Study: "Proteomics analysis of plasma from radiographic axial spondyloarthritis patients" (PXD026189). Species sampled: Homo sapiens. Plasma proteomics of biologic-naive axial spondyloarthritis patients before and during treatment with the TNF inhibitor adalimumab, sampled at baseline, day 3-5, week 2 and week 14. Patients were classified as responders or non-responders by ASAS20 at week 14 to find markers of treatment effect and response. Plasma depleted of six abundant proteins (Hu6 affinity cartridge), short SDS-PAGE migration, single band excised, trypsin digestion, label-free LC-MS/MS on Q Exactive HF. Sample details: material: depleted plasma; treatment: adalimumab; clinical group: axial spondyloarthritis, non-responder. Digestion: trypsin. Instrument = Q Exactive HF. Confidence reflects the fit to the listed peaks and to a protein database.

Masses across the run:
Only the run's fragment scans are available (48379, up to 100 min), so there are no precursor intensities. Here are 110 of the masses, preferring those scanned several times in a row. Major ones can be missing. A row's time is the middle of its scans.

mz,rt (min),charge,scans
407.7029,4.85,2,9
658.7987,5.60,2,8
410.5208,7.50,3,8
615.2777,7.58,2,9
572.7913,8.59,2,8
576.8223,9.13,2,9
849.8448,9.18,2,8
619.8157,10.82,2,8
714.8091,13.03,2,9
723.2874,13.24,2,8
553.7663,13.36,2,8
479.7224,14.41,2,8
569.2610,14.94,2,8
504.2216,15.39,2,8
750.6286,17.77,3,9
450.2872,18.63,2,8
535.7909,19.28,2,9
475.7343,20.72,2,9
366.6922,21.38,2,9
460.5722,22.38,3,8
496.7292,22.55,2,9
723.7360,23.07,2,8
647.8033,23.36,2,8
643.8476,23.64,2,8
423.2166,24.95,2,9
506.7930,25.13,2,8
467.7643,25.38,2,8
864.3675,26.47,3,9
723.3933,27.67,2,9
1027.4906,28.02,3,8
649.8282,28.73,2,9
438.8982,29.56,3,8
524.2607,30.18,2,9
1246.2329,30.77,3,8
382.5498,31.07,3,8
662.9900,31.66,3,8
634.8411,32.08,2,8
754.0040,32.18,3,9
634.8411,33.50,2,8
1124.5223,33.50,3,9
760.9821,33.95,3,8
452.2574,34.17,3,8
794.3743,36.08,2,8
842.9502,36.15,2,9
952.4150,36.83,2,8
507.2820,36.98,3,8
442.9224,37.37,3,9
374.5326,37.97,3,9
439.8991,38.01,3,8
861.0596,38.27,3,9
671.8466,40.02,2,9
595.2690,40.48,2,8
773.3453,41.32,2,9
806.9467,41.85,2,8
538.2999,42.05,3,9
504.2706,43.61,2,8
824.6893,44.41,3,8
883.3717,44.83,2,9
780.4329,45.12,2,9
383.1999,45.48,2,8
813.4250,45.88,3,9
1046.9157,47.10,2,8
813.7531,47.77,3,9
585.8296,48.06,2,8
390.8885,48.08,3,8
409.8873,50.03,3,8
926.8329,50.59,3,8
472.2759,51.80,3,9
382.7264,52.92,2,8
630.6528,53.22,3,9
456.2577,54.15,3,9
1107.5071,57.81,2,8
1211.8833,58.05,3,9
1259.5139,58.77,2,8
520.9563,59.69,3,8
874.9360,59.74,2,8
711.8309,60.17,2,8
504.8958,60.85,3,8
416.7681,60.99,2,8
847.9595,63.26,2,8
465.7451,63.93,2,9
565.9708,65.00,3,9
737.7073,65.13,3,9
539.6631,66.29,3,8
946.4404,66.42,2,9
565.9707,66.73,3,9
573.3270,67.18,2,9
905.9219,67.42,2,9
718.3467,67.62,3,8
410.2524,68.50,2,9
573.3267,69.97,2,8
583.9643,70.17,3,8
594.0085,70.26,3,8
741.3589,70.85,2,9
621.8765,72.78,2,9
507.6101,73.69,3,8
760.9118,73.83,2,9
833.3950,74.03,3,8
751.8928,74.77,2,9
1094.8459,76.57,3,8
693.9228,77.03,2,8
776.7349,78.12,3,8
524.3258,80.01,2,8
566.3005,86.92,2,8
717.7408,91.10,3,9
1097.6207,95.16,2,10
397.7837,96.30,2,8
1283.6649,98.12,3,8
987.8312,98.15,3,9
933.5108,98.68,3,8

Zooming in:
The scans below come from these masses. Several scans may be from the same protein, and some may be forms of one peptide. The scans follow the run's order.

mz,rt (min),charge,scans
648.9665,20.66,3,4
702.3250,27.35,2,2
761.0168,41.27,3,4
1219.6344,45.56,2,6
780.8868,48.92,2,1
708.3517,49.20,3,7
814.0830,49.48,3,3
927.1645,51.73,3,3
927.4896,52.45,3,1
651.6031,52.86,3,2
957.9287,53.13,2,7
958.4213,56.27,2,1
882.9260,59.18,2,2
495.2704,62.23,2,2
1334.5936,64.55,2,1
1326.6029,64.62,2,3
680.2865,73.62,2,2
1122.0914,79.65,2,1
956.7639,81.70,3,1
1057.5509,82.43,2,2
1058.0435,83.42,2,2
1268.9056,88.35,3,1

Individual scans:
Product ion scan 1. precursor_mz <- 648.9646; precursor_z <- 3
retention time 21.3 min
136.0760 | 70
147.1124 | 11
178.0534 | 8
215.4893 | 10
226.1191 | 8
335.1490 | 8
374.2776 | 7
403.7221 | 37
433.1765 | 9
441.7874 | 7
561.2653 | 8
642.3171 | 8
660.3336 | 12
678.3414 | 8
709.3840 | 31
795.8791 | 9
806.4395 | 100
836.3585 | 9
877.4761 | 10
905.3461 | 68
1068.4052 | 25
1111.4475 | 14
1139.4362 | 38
Likeliest peptide: GSC[Carbamidomethyl]ERDAQ[Deamidated]YAPGYDKVK (probable, 85%); alternatively anything else (outside chance, 15%)
Source protein: Complement factor B (CFB, P00751)
Peak annotations:
136.0760,immonium Y
147.1124,y1
226.1191,internal APG
374.2776,y3
403.7221,y7^2
561.2653,internal PGYDK
660.3336,internal PGYDKV
709.3840,y6
806.4395,y7
877.4761,y8
905.3461,b8
1068.4052,b9
1111.4475,a10
1139.4362,b10

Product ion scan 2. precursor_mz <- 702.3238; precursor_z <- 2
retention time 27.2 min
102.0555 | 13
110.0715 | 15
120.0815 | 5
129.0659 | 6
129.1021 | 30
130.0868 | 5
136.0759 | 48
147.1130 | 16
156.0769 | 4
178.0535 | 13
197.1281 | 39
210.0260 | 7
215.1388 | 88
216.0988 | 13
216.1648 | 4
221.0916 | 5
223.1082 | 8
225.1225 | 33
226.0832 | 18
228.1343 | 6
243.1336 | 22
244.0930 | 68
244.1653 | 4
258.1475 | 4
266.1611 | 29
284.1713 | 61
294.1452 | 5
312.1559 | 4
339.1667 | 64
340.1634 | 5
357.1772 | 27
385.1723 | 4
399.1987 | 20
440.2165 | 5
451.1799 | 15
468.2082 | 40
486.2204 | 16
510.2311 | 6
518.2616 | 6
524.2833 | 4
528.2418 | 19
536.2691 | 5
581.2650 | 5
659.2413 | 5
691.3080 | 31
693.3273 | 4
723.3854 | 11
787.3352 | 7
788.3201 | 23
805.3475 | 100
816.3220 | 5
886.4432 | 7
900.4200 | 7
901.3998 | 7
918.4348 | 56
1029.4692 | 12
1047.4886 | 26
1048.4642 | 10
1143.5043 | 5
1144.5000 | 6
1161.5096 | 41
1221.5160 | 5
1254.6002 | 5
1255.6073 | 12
Likeliest peptide: Q[Deamidated]LNEINYEDHK (secure, 99%)
Source protein: Complement factor B (CFB, P00751)
Peak annotations:
102.0555,a1
110.0715,immonium H
129.1021,y1-H2O
130.0868,y1-NH3
136.0759,immonium Y
147.1130,y1
215.1388,a2
216.0988,internal NE-CO
225.1225,b2-H2O
226.0832,internal NE-H2O
228.1343,internal LN
243.1336,b2
244.0930,internal NE
266.1611,y2-H2O
284.1713,y2
339.1667,b3-H2O
357.1772,b3
399.1987,y3
468.2082,b4-H2O
486.2204,b4
510.2311,y4-H2O
528.2418,y4
581.2650,y9^2
691.3080,y5
693.3273,p-H2O^2
787.3352,y6-H2O
788.3201,y6-NH3
805.3475,y6
900.4200,y7-H2O
901.3998,y7-NH3
918.4348,y7
1029.4692,y8-H2O
1047.4886,y8
1143.5043,y9-H2O
1144.5000,y9-NH3
1161.5096,y9

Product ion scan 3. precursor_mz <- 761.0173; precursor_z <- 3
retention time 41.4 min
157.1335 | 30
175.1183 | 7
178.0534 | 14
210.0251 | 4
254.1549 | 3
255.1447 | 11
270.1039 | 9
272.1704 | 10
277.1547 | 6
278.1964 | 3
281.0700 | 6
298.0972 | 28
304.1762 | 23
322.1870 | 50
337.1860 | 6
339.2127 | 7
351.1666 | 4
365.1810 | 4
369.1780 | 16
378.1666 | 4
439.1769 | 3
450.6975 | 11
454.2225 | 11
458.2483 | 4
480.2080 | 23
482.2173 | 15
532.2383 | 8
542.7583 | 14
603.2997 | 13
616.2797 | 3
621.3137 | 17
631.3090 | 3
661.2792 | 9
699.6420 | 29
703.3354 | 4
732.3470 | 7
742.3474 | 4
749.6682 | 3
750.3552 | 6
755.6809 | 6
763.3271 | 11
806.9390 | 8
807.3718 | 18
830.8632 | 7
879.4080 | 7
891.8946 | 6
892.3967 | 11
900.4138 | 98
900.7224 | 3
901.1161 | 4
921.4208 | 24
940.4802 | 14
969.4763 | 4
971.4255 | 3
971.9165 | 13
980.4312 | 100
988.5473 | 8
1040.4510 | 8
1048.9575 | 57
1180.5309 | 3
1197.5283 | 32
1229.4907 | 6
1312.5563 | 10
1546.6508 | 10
Likeliest peptide: AIHC[Carbamidomethyl]PRPHDFENGEYWPR (secure, 99%)
Source protein: Complement factor B (CFB, P00751)
Peak annotations:
157.1335,a2
175.1183,y1
255.1447,y2-NH3
272.1704,y2
298.0972,internal HC[Carbamidomethyl]
304.1762,b3-H2O
322.1870,b3
454.2225,a4
458.2483,y3
482.2173,b4
542.7583,b9^2
603.2997,y4-H2O
621.3137,y4
699.6420,y16^3
732.3470,y5-H2O
750.3552,y5
807.3718,y6
830.8632,b14^2
891.8946,y14-NH3^2
892.3967,y14-NH3^2 iso1
900.4138,y14^2
921.4208,y7
969.4763,b8
971.4255,y15-H2O^2
971.9165,y15-NH3^2
980.4312,y15^2
1040.4510,y16-NH3^2
1048.9575,y16^2
1197.5283,y9
1312.5563,y10
1546.6508,y12

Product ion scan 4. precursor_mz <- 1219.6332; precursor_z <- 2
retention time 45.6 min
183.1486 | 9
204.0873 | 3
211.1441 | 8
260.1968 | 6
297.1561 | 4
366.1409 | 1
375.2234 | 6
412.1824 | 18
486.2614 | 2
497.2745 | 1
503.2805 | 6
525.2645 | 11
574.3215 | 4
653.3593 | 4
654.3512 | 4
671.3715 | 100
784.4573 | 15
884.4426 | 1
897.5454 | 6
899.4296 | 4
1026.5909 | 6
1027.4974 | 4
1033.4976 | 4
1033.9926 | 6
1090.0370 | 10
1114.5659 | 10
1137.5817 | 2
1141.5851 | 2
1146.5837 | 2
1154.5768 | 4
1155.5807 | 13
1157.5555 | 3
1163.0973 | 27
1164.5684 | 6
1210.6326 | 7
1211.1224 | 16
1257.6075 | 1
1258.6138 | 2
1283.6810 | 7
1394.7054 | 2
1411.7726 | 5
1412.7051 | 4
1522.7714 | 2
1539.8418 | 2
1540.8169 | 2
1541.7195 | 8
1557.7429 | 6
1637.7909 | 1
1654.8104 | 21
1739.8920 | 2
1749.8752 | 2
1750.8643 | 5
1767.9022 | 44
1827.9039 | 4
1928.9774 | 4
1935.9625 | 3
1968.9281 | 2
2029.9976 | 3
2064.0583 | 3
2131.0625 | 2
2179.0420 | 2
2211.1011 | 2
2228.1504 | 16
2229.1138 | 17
Likeliest peptide: LPPTTTC[Carbamidomethyl]QQQKEELLPAQDIK (secure, 99%)
Source protein: Complement factor B (CFB, P00751)
Peak annotations:
183.1486,a2
211.1441,b2
260.1968,y2
297.1561,internal PAQ
375.2234,y3
412.1824,internal PAQD
486.2614,y4-NH3
503.2805,y4
525.2645,internal PAQDI
574.3215,y5
653.3593,y6-H2O
654.3512,y6-NH3
671.3715,y6
784.4573,y7
884.4426,b15^2
897.5454,y8
899.4296,b8
1026.5909,y9
1027.4974,b9
1090.0370,b19^2
1114.5659,y19^2
1137.5817,b20-H2O^2
1146.5837,b20^2
1154.5768,y20-NH3^2
1163.0973,y20^2
1210.6326,p-H2O^2
1211.1224,p-NH3^2
1411.7726,y12
1412.7051,b12
1539.8418,y13
1541.7195,b13
1637.7909,b14-NH3
1654.8104,b14
1739.8920,a15
1749.8752,b15-H2O
1750.8643,b15-NH3
1767.9022,b15
1827.9039,y15
1928.9774,y16
1935.9625,b17
2029.9976,y17
2064.0583,b18
2131.0625,y18
2179.0420,b19
2211.1011,y19-NH3
2228.1504,y19

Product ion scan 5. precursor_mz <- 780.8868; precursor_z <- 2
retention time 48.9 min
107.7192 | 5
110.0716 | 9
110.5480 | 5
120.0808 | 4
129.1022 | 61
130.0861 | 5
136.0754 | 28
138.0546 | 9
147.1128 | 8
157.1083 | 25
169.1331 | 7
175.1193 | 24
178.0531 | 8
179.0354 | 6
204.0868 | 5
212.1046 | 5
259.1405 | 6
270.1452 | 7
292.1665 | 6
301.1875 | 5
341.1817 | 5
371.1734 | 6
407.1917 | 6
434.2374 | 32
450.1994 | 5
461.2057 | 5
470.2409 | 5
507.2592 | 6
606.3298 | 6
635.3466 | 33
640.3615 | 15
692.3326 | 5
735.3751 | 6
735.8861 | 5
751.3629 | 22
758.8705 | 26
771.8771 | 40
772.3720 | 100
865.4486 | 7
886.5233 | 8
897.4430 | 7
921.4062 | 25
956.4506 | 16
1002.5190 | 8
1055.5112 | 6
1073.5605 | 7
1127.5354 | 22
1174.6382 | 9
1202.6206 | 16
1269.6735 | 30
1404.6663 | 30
Likeliest peptide: RPIC[Carbamidomethyl]LPC[Carbamidomethyl]TEGTTR (favoured, 80%); alternatively anything else (outside chance, 20%)
Source protein: Complement factor B (CFB, P00751), if the peptide is right
Peak annotations:
157.1083,y1-H2O
175.1193,y1
259.1405,y2-NH3
371.1734,internal PIC[Carbamidomethyl]
434.2374,y4
461.2057,y8^2
640.3615,b5
771.8771,p-H2O^2
772.3720,p-NH3^2
897.4430,b7
921.4062,y8
1127.5354,b9
1404.6663,y12

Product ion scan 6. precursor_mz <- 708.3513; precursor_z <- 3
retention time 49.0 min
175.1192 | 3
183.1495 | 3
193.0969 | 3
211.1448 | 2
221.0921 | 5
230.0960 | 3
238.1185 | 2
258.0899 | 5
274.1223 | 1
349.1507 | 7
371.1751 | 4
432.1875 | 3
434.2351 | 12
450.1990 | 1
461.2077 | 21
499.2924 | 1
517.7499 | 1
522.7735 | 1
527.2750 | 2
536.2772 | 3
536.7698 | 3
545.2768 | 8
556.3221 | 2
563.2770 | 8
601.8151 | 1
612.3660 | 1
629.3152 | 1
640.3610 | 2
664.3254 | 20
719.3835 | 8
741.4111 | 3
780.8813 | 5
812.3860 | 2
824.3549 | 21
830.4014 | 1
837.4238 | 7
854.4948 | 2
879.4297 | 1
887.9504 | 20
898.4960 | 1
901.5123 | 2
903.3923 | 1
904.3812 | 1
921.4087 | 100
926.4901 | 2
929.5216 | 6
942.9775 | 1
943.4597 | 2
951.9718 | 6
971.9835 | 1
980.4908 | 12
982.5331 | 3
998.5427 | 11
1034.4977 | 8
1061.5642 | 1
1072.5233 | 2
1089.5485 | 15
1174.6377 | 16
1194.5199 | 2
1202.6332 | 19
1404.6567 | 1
Likeliest peptide: YGQTIRPIC[Carbamidomethyl]LPC[Carbamidomethyl]TEGTTR (secure, 99%)
Source protein: Complement factor B (CFB, P00751)
Peak annotations:
175.1192,y1
183.1495,internal PI-CO
193.0969,a2
211.1448,internal PI
221.0921,b2
230.0960,internal PC[Carbamidomethyl]-CO
258.0899,internal PC[Carbamidomethyl]
274.1223,internal IC[Carbamidomethyl]
349.1507,b3
371.1751,internal PIC[Carbamidomethyl]
432.1875,b4-H2O
434.2351,y4
450.1990,b4
461.2077,y8^2
517.7499,y9^2
527.2750,internal RPIC[Carbamidomethyl]
536.2772,b9-H2O^2
536.7698,b9-NH3^2
545.2768,b9^2
563.2770,b5
601.8151,b10^2
664.3254,y6
719.3835,b6
780.8813,b13^2
824.3549,y7
837.4238,y14^2
879.4297,y15-NH3^2
887.9504,y15^2
903.3923,y8-H2O
904.3812,y8-NH3
921.4087,y8
929.5216,b8
942.9775,y16-H2O^2
943.4597,y16-NH3^2
951.9718,y16^2
971.9835,y17-NH3^2
980.4908,y17^2
1034.4977,y9
1072.5233,b9-NH3
1089.5485,b9
1174.6377,a10
1194.5199,y10
1202.6332,b10
1404.6567,y12

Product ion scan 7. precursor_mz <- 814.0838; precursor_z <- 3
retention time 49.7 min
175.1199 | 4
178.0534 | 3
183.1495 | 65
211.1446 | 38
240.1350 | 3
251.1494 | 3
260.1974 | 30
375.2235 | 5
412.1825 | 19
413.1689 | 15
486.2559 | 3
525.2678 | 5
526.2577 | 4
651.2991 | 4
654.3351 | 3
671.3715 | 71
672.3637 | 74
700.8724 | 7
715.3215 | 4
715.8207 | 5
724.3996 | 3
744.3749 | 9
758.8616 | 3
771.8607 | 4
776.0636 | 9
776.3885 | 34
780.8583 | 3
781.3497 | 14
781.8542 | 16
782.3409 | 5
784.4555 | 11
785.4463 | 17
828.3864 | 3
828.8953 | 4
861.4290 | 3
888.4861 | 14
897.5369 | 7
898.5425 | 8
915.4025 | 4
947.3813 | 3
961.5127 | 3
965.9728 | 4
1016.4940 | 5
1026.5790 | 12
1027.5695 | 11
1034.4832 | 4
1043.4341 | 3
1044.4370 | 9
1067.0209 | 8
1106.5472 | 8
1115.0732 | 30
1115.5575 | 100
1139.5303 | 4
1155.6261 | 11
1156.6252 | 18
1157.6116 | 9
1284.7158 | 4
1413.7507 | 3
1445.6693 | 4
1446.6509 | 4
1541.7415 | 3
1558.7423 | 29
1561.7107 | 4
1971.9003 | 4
Against scan 4, this peptide measures about 1.98 Da heavier. The peaks in common include scan 4's b2, y2 and y3. Moved by the same mass, divided by the ion's charge: scan 4's y12 to 1413.7507, y19^2 to 1115.5575.
Likeliest peptide: LPPTTTC[Carbamidomethyl]QQQ[Deamidated]KEELLPAQ[Deamidated]DIK (favoured, 75%); alternatively LPPTTTC[Carbamidomethyl]Q[Deamidated]QQKEELLPAQ[Deamidated]DIK (outside chance, 5%); alternatively LPPTTTC[Carbamidomethyl]QQ[Deamidated]QKEELLPAQ[Deamidated]DIK (outside chance, 5%)
Source protein: Complement factor B (CFB, P00751)
Peak annotations (top candidate):
183.1495,a2
211.1446,b2
260.1974,y2
375.2235,y3
413.1689,internal PAQ[Deamidated]D
486.2559,y4-H2O
654.3351,y6-H2O
672.3637,y6
771.8607,b13^2
776.3885,y20^3
785.4463,y7
828.3864,b14^2
828.8953,b14^2 iso1
965.9728,y16^2
1016.4940,y17^2
1027.5695,y9
1067.0209,y18^2
1106.5472,y19-H2O^2
1115.5575,y19^2
1156.6252,y10
1284.7158,y11
1413.7507,y12

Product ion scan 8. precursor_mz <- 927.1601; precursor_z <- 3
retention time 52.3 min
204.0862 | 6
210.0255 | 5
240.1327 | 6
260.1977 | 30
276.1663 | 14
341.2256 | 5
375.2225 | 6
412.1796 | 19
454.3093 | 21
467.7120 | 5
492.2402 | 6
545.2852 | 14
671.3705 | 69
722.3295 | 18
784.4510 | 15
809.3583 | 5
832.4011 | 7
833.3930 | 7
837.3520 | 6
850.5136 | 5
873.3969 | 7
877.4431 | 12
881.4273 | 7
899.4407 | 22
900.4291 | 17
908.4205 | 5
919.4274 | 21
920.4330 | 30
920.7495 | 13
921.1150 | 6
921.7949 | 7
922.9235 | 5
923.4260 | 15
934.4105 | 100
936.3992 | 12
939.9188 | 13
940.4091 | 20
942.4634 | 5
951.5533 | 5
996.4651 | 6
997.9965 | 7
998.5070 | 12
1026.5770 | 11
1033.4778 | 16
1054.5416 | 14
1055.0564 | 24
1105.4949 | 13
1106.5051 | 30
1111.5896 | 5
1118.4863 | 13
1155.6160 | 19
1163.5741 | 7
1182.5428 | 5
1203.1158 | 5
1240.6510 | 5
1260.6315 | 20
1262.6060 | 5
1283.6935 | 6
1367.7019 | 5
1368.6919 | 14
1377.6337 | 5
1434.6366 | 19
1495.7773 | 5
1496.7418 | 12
Compared with scan 4, this peptide measures about 341.21 Da heavier. The peaks in common include scan 4's y2, y3, y6, y7 and y9. Moved by the same mass, divided by the ion's charge: scan 4's b15^2 to 1055.0564 (b18^2 here), b19^2 to 1260.6315 (b22^2 here).
Likeliest peptide: ALRLPPTTTC[Carbamidomethyl]QQQ[Deamidated]KEELLPAQDIK (uncertain, 50%); alternatively ALRLPPTTTC[Carbamidomethyl]QQ[Deamidated]QKEELLPAQDIK (outside chance, 25%); alternatively ALRLPPTTTC[Carbamidomethyl]Q[Deamidated]QQKEELLPAQDIK (outside chance, 20%)
Source protein: Complement factor B (CFB, P00751)
Peak annotations (top candidate):
260.1977,y2
341.2256,b3
375.2225,y3
412.1796,internal PAQD
454.3093,b4
671.3705,y6
784.4510,y7
850.5136,b8
877.4431,b15^2
951.5533,b9
998.5070,b17^2
1026.5770,y9
1055.0564,b18^2
1111.5896,b10
1155.6160,y10
1163.5741,y20^2
1203.1158,b21^2
1260.6315,b22^2
1283.6935,y11
1367.7019,b12
1496.7418,b13

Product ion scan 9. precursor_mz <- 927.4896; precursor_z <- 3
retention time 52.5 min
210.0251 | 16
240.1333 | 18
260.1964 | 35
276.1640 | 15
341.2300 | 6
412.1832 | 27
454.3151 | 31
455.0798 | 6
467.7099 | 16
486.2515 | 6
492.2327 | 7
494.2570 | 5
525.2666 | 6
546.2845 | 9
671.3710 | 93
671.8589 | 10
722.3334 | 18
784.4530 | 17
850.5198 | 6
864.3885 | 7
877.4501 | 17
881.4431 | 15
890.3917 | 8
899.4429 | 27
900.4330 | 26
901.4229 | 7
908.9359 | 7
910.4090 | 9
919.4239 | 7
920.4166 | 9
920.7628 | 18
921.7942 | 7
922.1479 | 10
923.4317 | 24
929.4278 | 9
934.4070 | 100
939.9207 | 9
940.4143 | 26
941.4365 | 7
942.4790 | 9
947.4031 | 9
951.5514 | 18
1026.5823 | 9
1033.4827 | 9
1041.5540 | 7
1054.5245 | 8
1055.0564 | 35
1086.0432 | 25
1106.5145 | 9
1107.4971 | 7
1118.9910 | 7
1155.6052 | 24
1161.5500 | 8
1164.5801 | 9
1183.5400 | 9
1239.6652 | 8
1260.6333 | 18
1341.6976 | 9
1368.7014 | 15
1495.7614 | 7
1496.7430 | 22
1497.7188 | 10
Likeliest peptide: ALRLPPTTTC[Carbamidomethyl]QQ[Deamidated]QKEELLPAQDIK with an M+1 precursor (favoured, 70%); alternatively ALRLPPTTTC[Carbamidomethyl]QQQ[Deamidated]KEELLPAQDIK with an M+1 precursor (outside chance, 15%)
Source protein: Complement factor B (CFB, P00751)
Peak annotations (top candidate):
260.1964,y2
341.2300,b3
412.1832,internal PAQD
454.3151,b4
486.2515,y4-NH3
525.2666,internal PAQDI
671.3710,y6
784.4530,y7
850.5198,b8
877.4501,b15^2
951.5514,b9
1026.5823,y9
1055.0564,b18^2
1155.6052,y10
1239.6652,b11
1260.6333,b22^2
1368.7014,b12
1496.7430,b13

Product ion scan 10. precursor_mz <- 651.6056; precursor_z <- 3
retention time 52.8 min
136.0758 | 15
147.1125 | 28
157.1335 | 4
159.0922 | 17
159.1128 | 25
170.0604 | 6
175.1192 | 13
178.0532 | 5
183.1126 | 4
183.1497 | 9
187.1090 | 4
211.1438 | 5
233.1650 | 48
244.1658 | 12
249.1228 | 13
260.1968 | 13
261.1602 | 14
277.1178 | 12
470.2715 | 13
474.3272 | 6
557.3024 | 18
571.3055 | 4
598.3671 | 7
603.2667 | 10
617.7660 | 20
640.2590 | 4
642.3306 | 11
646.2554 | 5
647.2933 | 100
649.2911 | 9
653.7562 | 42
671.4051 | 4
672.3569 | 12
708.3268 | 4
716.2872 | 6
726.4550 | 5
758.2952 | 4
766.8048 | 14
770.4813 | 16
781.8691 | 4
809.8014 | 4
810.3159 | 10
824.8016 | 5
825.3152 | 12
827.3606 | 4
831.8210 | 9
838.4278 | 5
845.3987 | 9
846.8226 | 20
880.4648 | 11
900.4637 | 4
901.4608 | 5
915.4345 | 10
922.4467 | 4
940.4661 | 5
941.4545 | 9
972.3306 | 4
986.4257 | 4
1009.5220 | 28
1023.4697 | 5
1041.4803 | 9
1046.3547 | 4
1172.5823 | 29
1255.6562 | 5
Likeliest peptide: FLC[Carbamidomethyl]TGGVSPYADPNTC[Carbamidomethyl]R with a potassium ion in place of a proton (+37.956 Da); the site is not settled (outside chance, 35%); alternatively anything else (favoured, 65%)
Source protein: Complement factor B (CFB, P00751), if the peptide is right
Peak annotations:
136.0758,immonium Y
175.1192,y1
233.1650,a2
261.1602,b2
647.2933,y5
716.2872,y13^2
758.2952,y14-NH3^2
766.8048,y14^2
846.8226,y15^2

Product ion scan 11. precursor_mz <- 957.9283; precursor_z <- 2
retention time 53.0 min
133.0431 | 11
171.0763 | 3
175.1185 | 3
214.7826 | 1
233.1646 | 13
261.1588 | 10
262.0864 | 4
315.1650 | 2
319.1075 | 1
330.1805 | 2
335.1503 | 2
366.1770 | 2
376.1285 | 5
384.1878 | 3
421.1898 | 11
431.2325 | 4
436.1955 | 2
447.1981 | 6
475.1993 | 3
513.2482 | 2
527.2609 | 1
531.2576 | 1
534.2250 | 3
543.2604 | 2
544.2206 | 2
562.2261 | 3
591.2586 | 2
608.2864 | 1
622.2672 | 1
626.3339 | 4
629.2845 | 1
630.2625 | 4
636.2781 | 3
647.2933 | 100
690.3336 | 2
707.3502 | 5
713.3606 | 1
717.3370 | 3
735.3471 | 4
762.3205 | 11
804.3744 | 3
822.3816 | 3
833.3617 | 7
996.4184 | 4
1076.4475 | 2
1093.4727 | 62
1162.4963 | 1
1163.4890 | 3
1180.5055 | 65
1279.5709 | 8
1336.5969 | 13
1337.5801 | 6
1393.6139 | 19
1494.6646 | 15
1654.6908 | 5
Likeliest peptide: FLC[Carbamidomethyl]TGGVSPYADPNTC[Carbamidomethyl]R (secure, 99%)
Source protein: Complement factor B (CFB, P00751)
Peak annotations:
133.0431,immonium C(cam)
175.1185,y1
233.1646,a2
261.1588,b2
262.0864,internal C[Carbamidomethyl]T
315.1650,internal TGGV
319.1075,internal C[Carbamidomethyl]TG
335.1503,y2
376.1285,internal NTC[Carbamidomethyl]
421.1898,b3
436.1955,y3
608.2864,a6
629.2845,y5-H2O
630.2625,y5-NH3
636.2781,b6
647.2933,y5
707.3502,a7
717.3370,b7-H2O
735.3471,b7
762.3205,y6
804.3744,b8-H2O
822.3816,b8
833.3617,y7
996.4184,y8
1076.4475,y9-NH3
1093.4727,y9
1162.4963,y10-H2O
1163.4890,y10-NH3
1180.5055,y10
1279.5709,y11
1336.5969,y12
1393.6139,y13
1494.6646,y14
1654.6908,y15

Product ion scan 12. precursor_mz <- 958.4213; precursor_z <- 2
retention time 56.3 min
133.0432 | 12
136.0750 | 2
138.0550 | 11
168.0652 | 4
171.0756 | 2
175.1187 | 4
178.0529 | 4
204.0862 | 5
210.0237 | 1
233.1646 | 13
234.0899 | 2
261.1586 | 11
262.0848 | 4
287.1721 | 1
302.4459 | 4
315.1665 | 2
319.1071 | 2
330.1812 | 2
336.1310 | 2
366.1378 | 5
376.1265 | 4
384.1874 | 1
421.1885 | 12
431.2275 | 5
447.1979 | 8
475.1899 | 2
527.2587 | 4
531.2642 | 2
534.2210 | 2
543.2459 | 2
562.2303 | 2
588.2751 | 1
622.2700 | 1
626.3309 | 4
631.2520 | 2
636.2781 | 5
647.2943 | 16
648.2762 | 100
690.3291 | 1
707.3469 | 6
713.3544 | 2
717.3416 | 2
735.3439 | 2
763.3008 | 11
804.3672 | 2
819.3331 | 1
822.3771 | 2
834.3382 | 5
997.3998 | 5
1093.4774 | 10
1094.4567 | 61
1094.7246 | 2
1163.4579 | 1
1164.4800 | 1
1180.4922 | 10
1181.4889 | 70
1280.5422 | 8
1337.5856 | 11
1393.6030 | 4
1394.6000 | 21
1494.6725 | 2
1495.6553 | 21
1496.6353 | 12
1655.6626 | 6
Relative to scan 11, the neutral mass is about 0.99 Da heavier. Recurring here: that scan's b2, b3, b6, b7, b8 and y1. Shifted by that mass: scan 11's y5 to 648.2762, y6 to 763.3008, y7 to 834.3382, y8 to 997.3998, y9 to 1094.4567.
Likeliest peptide: FLC[Carbamidomethyl]TGGVSPYADPN[Deamidated]TC[Carbamidomethyl]R (probable, 90%)
Source protein: Complement factor B (CFB, P00751)
Peak annotations:
133.0432,immonium C(cam)
136.0750,immonium Y
175.1187,y1
233.1646,a2
234.0899,internal C[Carbamidomethyl]T-CO
261.1586,b2
262.0848,internal C[Carbamidomethyl]T
315.1665,internal TGGV
319.1071,internal C[Carbamidomethyl]TG
376.1265,internal C[Carbamidomethyl]TGG
421.1885,b3
631.2520,y5-NH3
636.2781,b6
648.2762,y5
707.3469,a7
717.3416,b7-H2O
735.3439,b7
763.3008,y6
804.3672,b8-H2O
819.3331,y15-H2O^2
822.3771,b8
834.3382,y7
997.3998,y8
1094.4567,y9
1163.4579,y10-H2O
1181.4889,y10
1280.5422,y11
1337.5856,y12
1394.6000,y13
1495.6553,y14
1655.6626,y15

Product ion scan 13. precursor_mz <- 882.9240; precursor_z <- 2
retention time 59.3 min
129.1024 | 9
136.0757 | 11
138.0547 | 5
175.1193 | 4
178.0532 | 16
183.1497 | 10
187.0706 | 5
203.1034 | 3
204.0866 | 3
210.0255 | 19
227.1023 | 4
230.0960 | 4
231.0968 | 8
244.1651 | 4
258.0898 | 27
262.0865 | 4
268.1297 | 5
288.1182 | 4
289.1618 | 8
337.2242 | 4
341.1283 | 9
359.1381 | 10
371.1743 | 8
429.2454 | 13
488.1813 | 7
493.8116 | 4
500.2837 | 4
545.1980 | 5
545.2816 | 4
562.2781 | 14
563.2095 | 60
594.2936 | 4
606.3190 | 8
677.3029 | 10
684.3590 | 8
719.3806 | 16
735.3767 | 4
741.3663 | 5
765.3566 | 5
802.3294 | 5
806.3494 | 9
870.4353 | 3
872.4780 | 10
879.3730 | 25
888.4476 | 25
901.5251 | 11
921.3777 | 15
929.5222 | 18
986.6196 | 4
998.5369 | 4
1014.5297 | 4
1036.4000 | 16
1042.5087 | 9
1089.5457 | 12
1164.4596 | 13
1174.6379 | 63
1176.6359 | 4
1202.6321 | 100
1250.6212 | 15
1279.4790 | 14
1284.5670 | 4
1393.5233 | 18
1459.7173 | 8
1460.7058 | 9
Compared with scan 6, the neutral mass is about 358.20 Da lighter. Shared peaks include that scan's b6, b8, b9, b9^2 and b10. Moved by the same mass: scan 6's y8 to 563.2095 (y5 here).
Likeliest peptide: YGQTIRPIC[Carbamidomethyl]LPC[Carbamidomethyl]TEG (probable, 90%)
Source protein: Complement factor B (CFB, P00751)
Peak annotations:
136.0757,immonium Y
187.0706,y2-H2O
288.1182,y3-H2O
341.1283,internal PC[Carbamidomethyl]T-H2O
359.1381,internal PC[Carbamidomethyl]T
371.1743,internal PIC[Carbamidomethyl]
488.1813,internal PC[Carbamidomethyl]TE
545.1980,y5-H2O
545.2816,b9^2
563.2095,y5
719.3806,b6
901.5251,a8
929.5222,b8
1089.5457,b9
1174.6379,a10
1202.6321,b10
1459.7173,b12

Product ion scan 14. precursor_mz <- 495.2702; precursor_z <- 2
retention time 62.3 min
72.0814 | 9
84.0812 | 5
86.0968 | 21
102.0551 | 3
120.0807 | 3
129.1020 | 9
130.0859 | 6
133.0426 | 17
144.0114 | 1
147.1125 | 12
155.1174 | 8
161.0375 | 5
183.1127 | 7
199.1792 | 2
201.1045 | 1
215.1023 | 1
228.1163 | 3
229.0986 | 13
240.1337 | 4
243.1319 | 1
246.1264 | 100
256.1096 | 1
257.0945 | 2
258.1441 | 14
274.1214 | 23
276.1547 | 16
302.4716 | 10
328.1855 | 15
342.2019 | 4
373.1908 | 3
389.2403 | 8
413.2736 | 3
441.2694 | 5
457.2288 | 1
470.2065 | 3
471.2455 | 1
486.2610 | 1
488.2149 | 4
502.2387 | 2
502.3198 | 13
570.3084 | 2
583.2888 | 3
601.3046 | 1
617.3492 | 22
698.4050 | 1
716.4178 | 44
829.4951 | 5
Likeliest peptide: C[Carbamidomethyl]LVN[Deamidated]LIEK (secure, 99%)
Source protein: Complement factor B (CFB, P00751)
Peak annotations:
72.0814,immonium V
84.0812,immonium K-NH3
86.0968,immonium L/I
102.0551,immonium E
129.1020,y1-H2O
130.0859,y1-NH3
133.0426,a1
147.1125,y1
215.1023,internal VN[Deamidated]
243.1319,internal IE
246.1264,a2
256.1096,b2-H2O
258.1441,y2-H2O
274.1214,b2
276.1547,y2
328.1855,internal LVN[Deamidated]
342.2019,internal N[Deamidated]LI
373.1908,b3
389.2403,y3
441.2694,internal LVN[Deamidated]L
470.2065,b4-H2O
471.2455,internal N[Deamidated]LIE
486.2610,p-H2O^2
488.2149,b4
502.3198,y4
583.2888,b5-H2O
601.3046,b5
617.3492,y5
698.4050,y6-H2O
716.4178,y6
829.4951,y7

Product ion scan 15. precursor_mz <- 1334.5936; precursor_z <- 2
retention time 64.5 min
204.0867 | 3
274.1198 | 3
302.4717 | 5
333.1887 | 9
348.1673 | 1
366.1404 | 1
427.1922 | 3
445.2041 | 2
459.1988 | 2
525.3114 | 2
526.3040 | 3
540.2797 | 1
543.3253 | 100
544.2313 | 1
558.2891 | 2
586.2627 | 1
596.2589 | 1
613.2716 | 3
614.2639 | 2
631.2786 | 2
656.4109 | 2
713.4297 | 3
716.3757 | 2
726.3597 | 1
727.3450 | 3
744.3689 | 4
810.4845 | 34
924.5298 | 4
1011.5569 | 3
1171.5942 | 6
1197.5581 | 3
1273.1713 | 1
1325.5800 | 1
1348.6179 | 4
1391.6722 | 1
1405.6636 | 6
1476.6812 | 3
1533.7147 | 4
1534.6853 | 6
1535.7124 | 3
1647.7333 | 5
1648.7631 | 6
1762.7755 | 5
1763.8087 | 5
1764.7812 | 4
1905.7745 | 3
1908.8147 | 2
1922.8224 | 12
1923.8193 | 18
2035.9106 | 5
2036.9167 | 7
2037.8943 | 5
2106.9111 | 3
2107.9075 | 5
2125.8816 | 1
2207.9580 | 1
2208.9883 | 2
Likeliest peptide: none found

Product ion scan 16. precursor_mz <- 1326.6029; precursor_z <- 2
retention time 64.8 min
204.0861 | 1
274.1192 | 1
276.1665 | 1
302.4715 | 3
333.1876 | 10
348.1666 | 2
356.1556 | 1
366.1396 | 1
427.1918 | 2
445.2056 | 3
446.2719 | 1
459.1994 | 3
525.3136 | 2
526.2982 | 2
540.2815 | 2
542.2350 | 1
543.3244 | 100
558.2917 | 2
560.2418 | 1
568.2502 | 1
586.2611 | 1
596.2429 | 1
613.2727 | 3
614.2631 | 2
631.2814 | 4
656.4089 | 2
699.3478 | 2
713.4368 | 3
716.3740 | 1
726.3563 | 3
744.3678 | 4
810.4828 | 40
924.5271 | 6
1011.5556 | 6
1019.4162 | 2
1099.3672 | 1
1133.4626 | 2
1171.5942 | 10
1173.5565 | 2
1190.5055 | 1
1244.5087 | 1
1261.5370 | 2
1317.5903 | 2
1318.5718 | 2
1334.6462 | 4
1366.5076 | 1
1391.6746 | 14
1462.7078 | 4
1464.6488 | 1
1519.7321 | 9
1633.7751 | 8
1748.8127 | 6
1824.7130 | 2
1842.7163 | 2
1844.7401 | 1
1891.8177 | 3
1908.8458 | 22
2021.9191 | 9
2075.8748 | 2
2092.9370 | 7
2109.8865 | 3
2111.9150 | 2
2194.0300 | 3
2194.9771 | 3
Likeliest peptide: WSGQTAIC[Carbamidomethyl]DNGAGYC[Carbamidomethyl]SNPGIPIGTR (secure, 99%)
Source protein: Complement factor B (CFB, P00751)
Peak annotations:
274.1192,b2
276.1665,y2
333.1876,y3
356.1556,internal SNPG
446.2719,y4
459.1994,b4
525.3136,y5-H2O
526.2982,y5-NH3
542.2350,b5-H2O
543.3244,y5
560.2418,b5
613.2727,b6-H2O
614.2631,b6-NH3
631.2814,b6
656.4089,y6
713.4368,y7
716.3740,a7
726.3563,b7-H2O
744.3678,b7
810.4828,y8
924.5271,y9
1011.5556,y10
1019.4162,b9
1133.4626,b10
1171.5942,y11
1190.5055,b11
1244.5087,b12-NH3
1261.5370,b12
1317.5903,p-H2O^2
1334.6462,y12
1391.6746,y13
1462.7078,y14
1519.7321,y15
1633.7751,y16
1748.8127,y17
1824.7130,b17-H2O
1842.7163,b17
1891.8177,y18-NH3
1908.8458,y18
2021.9191,y19
2092.9370,y20
2109.8865,b20
2194.0300,y21

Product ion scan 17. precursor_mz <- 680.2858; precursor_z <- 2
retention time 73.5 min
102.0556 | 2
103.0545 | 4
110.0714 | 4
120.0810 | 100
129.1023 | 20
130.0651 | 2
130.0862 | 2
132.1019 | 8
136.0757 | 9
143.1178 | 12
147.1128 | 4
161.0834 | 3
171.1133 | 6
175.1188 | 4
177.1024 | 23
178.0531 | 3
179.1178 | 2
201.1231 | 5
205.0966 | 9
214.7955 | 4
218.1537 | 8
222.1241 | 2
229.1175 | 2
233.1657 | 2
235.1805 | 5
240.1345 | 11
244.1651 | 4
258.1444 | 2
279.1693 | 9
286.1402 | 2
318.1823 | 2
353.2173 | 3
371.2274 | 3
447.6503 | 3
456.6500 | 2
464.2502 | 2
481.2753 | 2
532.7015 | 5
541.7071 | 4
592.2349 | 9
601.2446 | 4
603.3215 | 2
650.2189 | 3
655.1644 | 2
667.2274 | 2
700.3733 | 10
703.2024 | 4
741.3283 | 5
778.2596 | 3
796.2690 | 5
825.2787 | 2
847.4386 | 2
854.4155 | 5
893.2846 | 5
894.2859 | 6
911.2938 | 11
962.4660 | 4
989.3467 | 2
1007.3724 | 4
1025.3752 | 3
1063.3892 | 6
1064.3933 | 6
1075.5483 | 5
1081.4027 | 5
Likeliest peptide: EKLQDEDLGFL and an iron(III) ion in place of three protons (+52.911 Da), position not fixed by the fragments (probable, 90%)
Source protein: Complement factor B (CFB, P00751)
Peak annotations:
102.0556,a1
120.0810,immonium F
132.1019,y1
143.1178,internal LG-CO
171.1133,internal LG
177.1024,internal GF-CO
201.1231,internal DL-CO
205.0966,internal GF
229.1175,internal DL
240.1345,b2-H2O
258.1444,b2
279.1693,y2
286.1402,internal DLG
318.1823,y3-H2O
353.2173,b3-H2O
371.2274,b3
481.2753,b4-H2O
667.2274,b5
778.2596,b6-H2O
796.2690,b6
893.2846,b7-H2O
911.2938,b7
989.3467,y8
1063.3892,b9-H2O
1064.3933,b9-H2O iso1
1081.4027,b9

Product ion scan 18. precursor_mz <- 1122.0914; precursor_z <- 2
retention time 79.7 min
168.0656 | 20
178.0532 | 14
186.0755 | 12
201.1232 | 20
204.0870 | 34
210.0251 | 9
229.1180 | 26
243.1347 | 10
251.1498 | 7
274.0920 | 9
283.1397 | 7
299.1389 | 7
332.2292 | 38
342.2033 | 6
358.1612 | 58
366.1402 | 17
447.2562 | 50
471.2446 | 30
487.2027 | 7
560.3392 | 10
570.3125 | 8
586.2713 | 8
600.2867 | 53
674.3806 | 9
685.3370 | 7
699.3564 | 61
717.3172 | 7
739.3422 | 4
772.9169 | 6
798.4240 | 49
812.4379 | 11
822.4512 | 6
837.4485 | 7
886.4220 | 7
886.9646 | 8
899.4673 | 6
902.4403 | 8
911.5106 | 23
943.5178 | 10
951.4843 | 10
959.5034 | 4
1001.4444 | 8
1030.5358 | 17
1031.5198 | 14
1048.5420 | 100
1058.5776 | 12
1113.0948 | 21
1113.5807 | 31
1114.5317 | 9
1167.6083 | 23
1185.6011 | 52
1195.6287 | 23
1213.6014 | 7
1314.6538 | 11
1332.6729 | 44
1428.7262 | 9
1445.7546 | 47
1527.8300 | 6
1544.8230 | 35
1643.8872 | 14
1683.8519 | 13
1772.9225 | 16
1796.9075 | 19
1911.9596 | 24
Likeliest peptide: DLEIEVVLFHPNYNIN[Deamidated]GKK (secure, 99%)
Source protein: Complement factor B (CFB, P00751)
Peak annotations:
201.1232,a2
229.1180,b2
243.1347,internal LE
332.2292,y3
342.2033,internal IEV
358.1612,b3
447.2562,y4
471.2446,b4
560.3392,y5
600.2867,b5
674.3806,y6
699.3564,b6
717.3172,internal PNYNIN[Deamidated]
772.9169,y13^2
798.4240,b7
822.4512,y14^2
837.4485,y7
886.9646,y15^2
911.5106,b8
943.5178,y16^2
951.4843,y8
1031.5198,y9-NH3
1048.5420,y9
1058.5776,b9
1113.0948,p-H2O^2
1113.5807,p-NH3^2
1185.6011,y10
1195.6287,b10
1332.6729,y11
1428.7262,y12-NH3
1445.7546,y12
1544.8230,y13
1643.8872,y14
1683.8519,b14
1772.9225,y15
1796.9075,b15
1911.9596,b16

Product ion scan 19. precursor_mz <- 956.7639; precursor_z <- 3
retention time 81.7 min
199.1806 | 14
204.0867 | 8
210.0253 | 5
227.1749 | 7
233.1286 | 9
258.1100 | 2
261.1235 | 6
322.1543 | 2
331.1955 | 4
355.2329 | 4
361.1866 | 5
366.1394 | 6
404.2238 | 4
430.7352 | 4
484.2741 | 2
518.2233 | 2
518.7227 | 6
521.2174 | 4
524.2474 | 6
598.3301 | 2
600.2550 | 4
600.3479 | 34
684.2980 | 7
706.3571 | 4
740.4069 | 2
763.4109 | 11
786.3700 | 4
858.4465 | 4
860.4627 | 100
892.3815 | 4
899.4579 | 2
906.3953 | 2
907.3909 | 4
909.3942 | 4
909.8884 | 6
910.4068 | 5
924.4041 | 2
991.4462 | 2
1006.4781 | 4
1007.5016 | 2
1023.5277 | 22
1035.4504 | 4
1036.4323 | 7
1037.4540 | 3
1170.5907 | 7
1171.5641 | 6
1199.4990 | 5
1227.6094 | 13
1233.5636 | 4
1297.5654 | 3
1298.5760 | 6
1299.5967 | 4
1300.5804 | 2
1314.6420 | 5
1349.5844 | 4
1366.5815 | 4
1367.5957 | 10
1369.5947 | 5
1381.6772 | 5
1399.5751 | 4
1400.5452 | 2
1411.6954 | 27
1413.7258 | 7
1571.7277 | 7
Likeliest peptide: LLQEGQALEYVC[Carbamidomethyl]PSGFYPYPVQTR, carrying an iron(III) ion in place of three protons (+52.911 Da) at an undetermined site (probable, 90%)
Source protein: Complement factor B (CFB, P00751)
Peak annotations:
199.1806,a2
227.1749,b2
233.1286,internal YP-CO
258.1100,internal QE
261.1235,internal YP
355.2329,b3
404.2238,y3
430.7352,y7^2
484.2741,b4
600.3479,y5
706.3571,y12^2
740.4069,b7
763.4109,y6
786.3700,y13^2
860.4627,y7
1023.5277,y8
1035.4504,b9
1170.5907,y9
1227.6094,y10
1297.5654,b11
1314.6420,y11
1369.5947,y23-NH3^2
1411.6954,y12
1571.7277,y13

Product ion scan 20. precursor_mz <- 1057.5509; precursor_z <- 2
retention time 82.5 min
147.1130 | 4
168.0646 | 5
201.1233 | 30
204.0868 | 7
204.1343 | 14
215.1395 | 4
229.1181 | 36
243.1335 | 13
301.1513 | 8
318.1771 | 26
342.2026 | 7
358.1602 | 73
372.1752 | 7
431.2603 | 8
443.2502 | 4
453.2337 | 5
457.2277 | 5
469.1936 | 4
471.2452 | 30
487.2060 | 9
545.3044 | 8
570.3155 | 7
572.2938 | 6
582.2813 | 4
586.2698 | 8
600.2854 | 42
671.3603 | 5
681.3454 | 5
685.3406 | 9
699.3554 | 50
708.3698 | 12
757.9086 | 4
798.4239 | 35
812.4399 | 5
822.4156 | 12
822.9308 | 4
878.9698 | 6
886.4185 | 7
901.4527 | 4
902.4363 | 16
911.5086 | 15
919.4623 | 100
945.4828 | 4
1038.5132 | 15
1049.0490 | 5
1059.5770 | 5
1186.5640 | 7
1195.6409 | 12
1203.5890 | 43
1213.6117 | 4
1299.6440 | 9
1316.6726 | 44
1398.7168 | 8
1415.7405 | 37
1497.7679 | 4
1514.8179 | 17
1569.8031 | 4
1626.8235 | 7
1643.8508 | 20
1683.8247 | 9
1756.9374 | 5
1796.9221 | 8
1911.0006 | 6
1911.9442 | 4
Compared with scan 18, the neutral mass is about 129.08 Da lighter. Recurring here: that scan's b4, b5, b6, b7, b8, b10, b14 and b15. Moved by the same mass: that scan's y4 to 318.1771 (y3 here), y5 to 431.2603 (y4 here), y6 to 545.3044 (y5 here), y7 to 708.3698 (y6 here), y8 to 822.4156 (y7 here).
Likeliest peptide: DLEIEVVLFHPNYNINGK (secure, 99%)
Source protein: Complement factor B (CFB, P00751)
Peak annotations:
147.1130,y1
201.1233,a2
204.1343,y2
215.1395,internal LE-CO
229.1181,b2
243.1335,internal LE
301.1513,y3-NH3
318.1771,y3
342.2026,internal IEV
358.1602,b3
372.1752,internal EIE
431.2603,y4
443.2502,a4
453.2337,b4-H2O
471.2452,b4
545.3044,y5
572.2938,a5
582.2813,b5-H2O
600.2854,b5
671.3603,a6
681.3454,b6-H2O
699.3554,b6
708.3698,y6
757.9086,y13^2
798.4239,b7
822.4156,y7
878.9698,y15^2
902.4363,y8-NH3
911.5086,b8
919.4623,y8
1186.5640,y10-NH3
1195.6409,b10
1203.5890,y10
1299.6440,y11-NH3
1316.6726,y11
1398.7168,y12-NH3
1415.7405,y12
1514.8179,y13
1569.8031,b13
1626.8235,y14-NH3
1643.8508,y14
1683.8247,b14
1756.9374,y15
1796.9221,b15

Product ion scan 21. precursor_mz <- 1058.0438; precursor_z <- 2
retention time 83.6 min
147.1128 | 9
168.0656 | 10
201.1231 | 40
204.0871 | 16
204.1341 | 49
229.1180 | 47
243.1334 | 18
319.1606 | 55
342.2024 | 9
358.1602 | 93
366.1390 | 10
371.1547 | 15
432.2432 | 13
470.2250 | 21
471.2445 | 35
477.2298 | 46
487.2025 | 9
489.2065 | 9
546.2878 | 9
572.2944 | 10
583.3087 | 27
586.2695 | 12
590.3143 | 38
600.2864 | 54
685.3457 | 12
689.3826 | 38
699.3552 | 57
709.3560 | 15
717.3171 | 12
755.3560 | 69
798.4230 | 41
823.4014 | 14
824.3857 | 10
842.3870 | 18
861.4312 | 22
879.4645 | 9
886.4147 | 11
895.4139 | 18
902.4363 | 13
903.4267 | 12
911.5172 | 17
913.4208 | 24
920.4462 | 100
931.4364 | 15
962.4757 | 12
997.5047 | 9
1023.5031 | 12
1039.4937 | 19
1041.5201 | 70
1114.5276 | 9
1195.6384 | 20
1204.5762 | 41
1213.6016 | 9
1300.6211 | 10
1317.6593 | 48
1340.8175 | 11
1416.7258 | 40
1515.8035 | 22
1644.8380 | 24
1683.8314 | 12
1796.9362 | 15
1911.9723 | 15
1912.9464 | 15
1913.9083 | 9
Against scan 20, the neutral mass is about 0.99 Da heavier. Recurring here: that scan's b5, b6, b7, b10, b14, b15, y1 and y2. Moved by the same mass: that scan's y3 to 319.1606, y4 to 432.2432, y5 to 546.2878, y6 to 709.3560, y7 to 823.4014.
Likeliest peptide: DLEIEVVLFHPNYNIN[Deamidated]GK (secure, 99%)
Source protein: Complement factor B (CFB, P00751)
Peak annotations:
147.1128,y1
201.1231,a2
204.1341,y2
229.1180,b2
243.1334,internal LE
319.1606,y3
342.2024,internal IEV
358.1602,b3
432.2432,y4
471.2445,b4
489.2065,internal PNYN
546.2878,y5
572.2944,a5
600.2864,b5
699.3552,b6
709.3560,y6
717.3171,internal PNYNIN[Deamidated]
798.4230,b7
823.4014,y7
879.4645,y15^2
903.4267,y8-NH3
920.4462,y8
1195.6384,b10
1204.5762,y10
1300.6211,y11-NH3
1317.6593,y11
1416.7258,y12
1515.8035,y13
1644.8380,y14
1683.8314,b14
1796.9362,b15

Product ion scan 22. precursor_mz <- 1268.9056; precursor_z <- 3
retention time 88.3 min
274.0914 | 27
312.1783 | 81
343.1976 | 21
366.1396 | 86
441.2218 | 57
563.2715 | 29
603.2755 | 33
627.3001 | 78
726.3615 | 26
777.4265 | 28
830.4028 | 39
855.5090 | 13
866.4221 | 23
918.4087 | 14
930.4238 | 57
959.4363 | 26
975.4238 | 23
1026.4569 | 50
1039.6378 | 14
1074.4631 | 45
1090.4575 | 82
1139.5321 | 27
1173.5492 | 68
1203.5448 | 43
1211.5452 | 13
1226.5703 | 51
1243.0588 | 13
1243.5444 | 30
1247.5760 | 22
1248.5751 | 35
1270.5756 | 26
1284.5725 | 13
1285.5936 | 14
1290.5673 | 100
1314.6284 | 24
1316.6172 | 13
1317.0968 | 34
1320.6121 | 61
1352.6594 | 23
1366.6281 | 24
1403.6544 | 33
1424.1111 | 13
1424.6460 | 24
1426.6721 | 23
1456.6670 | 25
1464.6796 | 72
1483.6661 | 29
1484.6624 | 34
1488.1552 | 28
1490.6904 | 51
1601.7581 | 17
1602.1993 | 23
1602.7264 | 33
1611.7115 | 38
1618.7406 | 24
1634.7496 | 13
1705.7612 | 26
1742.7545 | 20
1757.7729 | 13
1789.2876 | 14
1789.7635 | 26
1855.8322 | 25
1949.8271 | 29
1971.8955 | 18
Likeliest peptide: VKDMENLEDVFYQMIDESQSLSLC[Carbamidomethyl]GM[Oxidation]VWEHR (secure, 99%)
Source protein: Complement factor B (CFB, P00751)
Peak annotations:
312.1783,y2
343.1976,b3
441.2218,y3
603.2755,b5
627.3001,y4
726.3615,y5
830.4028,b7
866.4221,y7-CH4SO
930.4238,y7
959.4363,b8
975.4238,y16^2
1026.4569,y8-CH4SO
1074.4631,b9
1090.4575,y8
1139.5321,y9-CH4SO
1173.5492,b10
1203.5448,y9
1226.5703,y10-CH4SO
1243.0588,y20^2
1247.5760,p-CH4SO^3
1290.5673,y10
1320.6121,b11
1403.6544,y11
1483.6661,b12
1484.6624,b12 iso1
1488.1552,y24^2
1490.6904,y12
1611.7115,b13
1618.7406,y13
1705.7612,y14
1742.7545,b14
1789.2876,y29^2
1855.8322,b15
1949.8271,y16

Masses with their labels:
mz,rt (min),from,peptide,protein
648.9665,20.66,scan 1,GSC[Carbamidomethyl]ERDAQ[Deamidated]YAPGYDKVK,CFB
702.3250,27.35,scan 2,Q[Deamidated]LNEINYEDHK,CFB
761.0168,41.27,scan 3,AIHC[Carbamidomethyl]PRPHDFENGEYWPR,CFB
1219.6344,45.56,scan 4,LPPTTTC[Carbamidomethyl]QQQKEELLPAQDIK,CFB
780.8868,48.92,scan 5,RPIC[Carbamidomethyl]LPC[Carbamidomethyl]TEGTTR (uncertain),"CFB, if the peptide is right"
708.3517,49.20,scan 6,YGQTIRPIC[Carbamidomethyl]LPC[Carbamidomethyl]TEGTTR,CFB
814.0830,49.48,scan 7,LPPTTTC[Carbamidomethyl]QQQ[Deamidated]KEELLPAQ[Deamidated]DIK (site uncertain),CFB
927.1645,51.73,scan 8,ALRLPPTTTC[Carbamidomethyl]QQQ[Deamidated]KEELLPAQDIK (site uncertain),CFB
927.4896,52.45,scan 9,ALRLPPTTTC[Carbamidomethyl]QQ[Deamidated]QKEELLPAQDIK with an M+1 precursor (uncertain),CFB
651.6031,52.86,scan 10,FLC[Carbamidomethyl]TGGVSPYADPNTC[Carbamidomethyl]R + a potassium ion in place of a proton (+37.956 Da) (site open) (only a guess),"CFB, if the peptide is right"
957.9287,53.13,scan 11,FLC[Carbamidomethyl]TGGVSPYADPNTC[Carbamidomethyl]R,CFB
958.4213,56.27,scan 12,FLC[Carbamidomethyl]TGGVSPYADPN[Deamidated]TC[Carbamidomethyl]R,CFB
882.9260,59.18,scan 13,YGQTIRPIC[Carbamidomethyl]LPC[Carbamidomethyl]TEG,CFB
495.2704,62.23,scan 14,C[Carbamidomethyl]LVN[Deamidated]LIEK,CFB
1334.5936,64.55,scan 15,unknown,-
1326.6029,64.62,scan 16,WSGQTAIC[Carbamidomethyl]DNGAGYC[Carbamidomethyl]SNPGIPIGTR,CFB
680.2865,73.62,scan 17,"EKLQDEDLGFL and an iron(III) ion in place of three protons (+52.911 Da), position not fixed by the fragments",CFB
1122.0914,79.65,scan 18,DLEIEVVLFHPNYNIN[Deamidated]GKK,CFB
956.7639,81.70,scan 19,LLQEGQALEYVC[Carbamidomethyl]PSGFYPYPVQTR with an iron(III) ion in place of three protons (+52.911 Da); the site is not settled,CFB
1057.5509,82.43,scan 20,DLEIEVVLFHPNYNINGK,CFB
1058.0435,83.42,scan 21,DLEIEVVLFHPNYNIN[Deamidated]GK,CFB
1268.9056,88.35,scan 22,VKDMENLEDVFYQMIDESQSLSLC[Carbamidomethyl]GM[Oxidation]VWEHR,CFB

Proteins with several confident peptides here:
- Scans 1, 2, 3, 4, 6, 7, 8, 9, 11, 12, 13, 14, 16, 17, 18, 19, 20, 21 and 22: 15 peptides of Complement factor B (CFB, P00751). These scans cover residues 51-74, 100-117, 151-175, 292-299, 338-348, 455-485, 547-565, 588-629, 654-670, 680-696 and 754-764 of its 764 residues. Scans 5 and 10 may belong here too.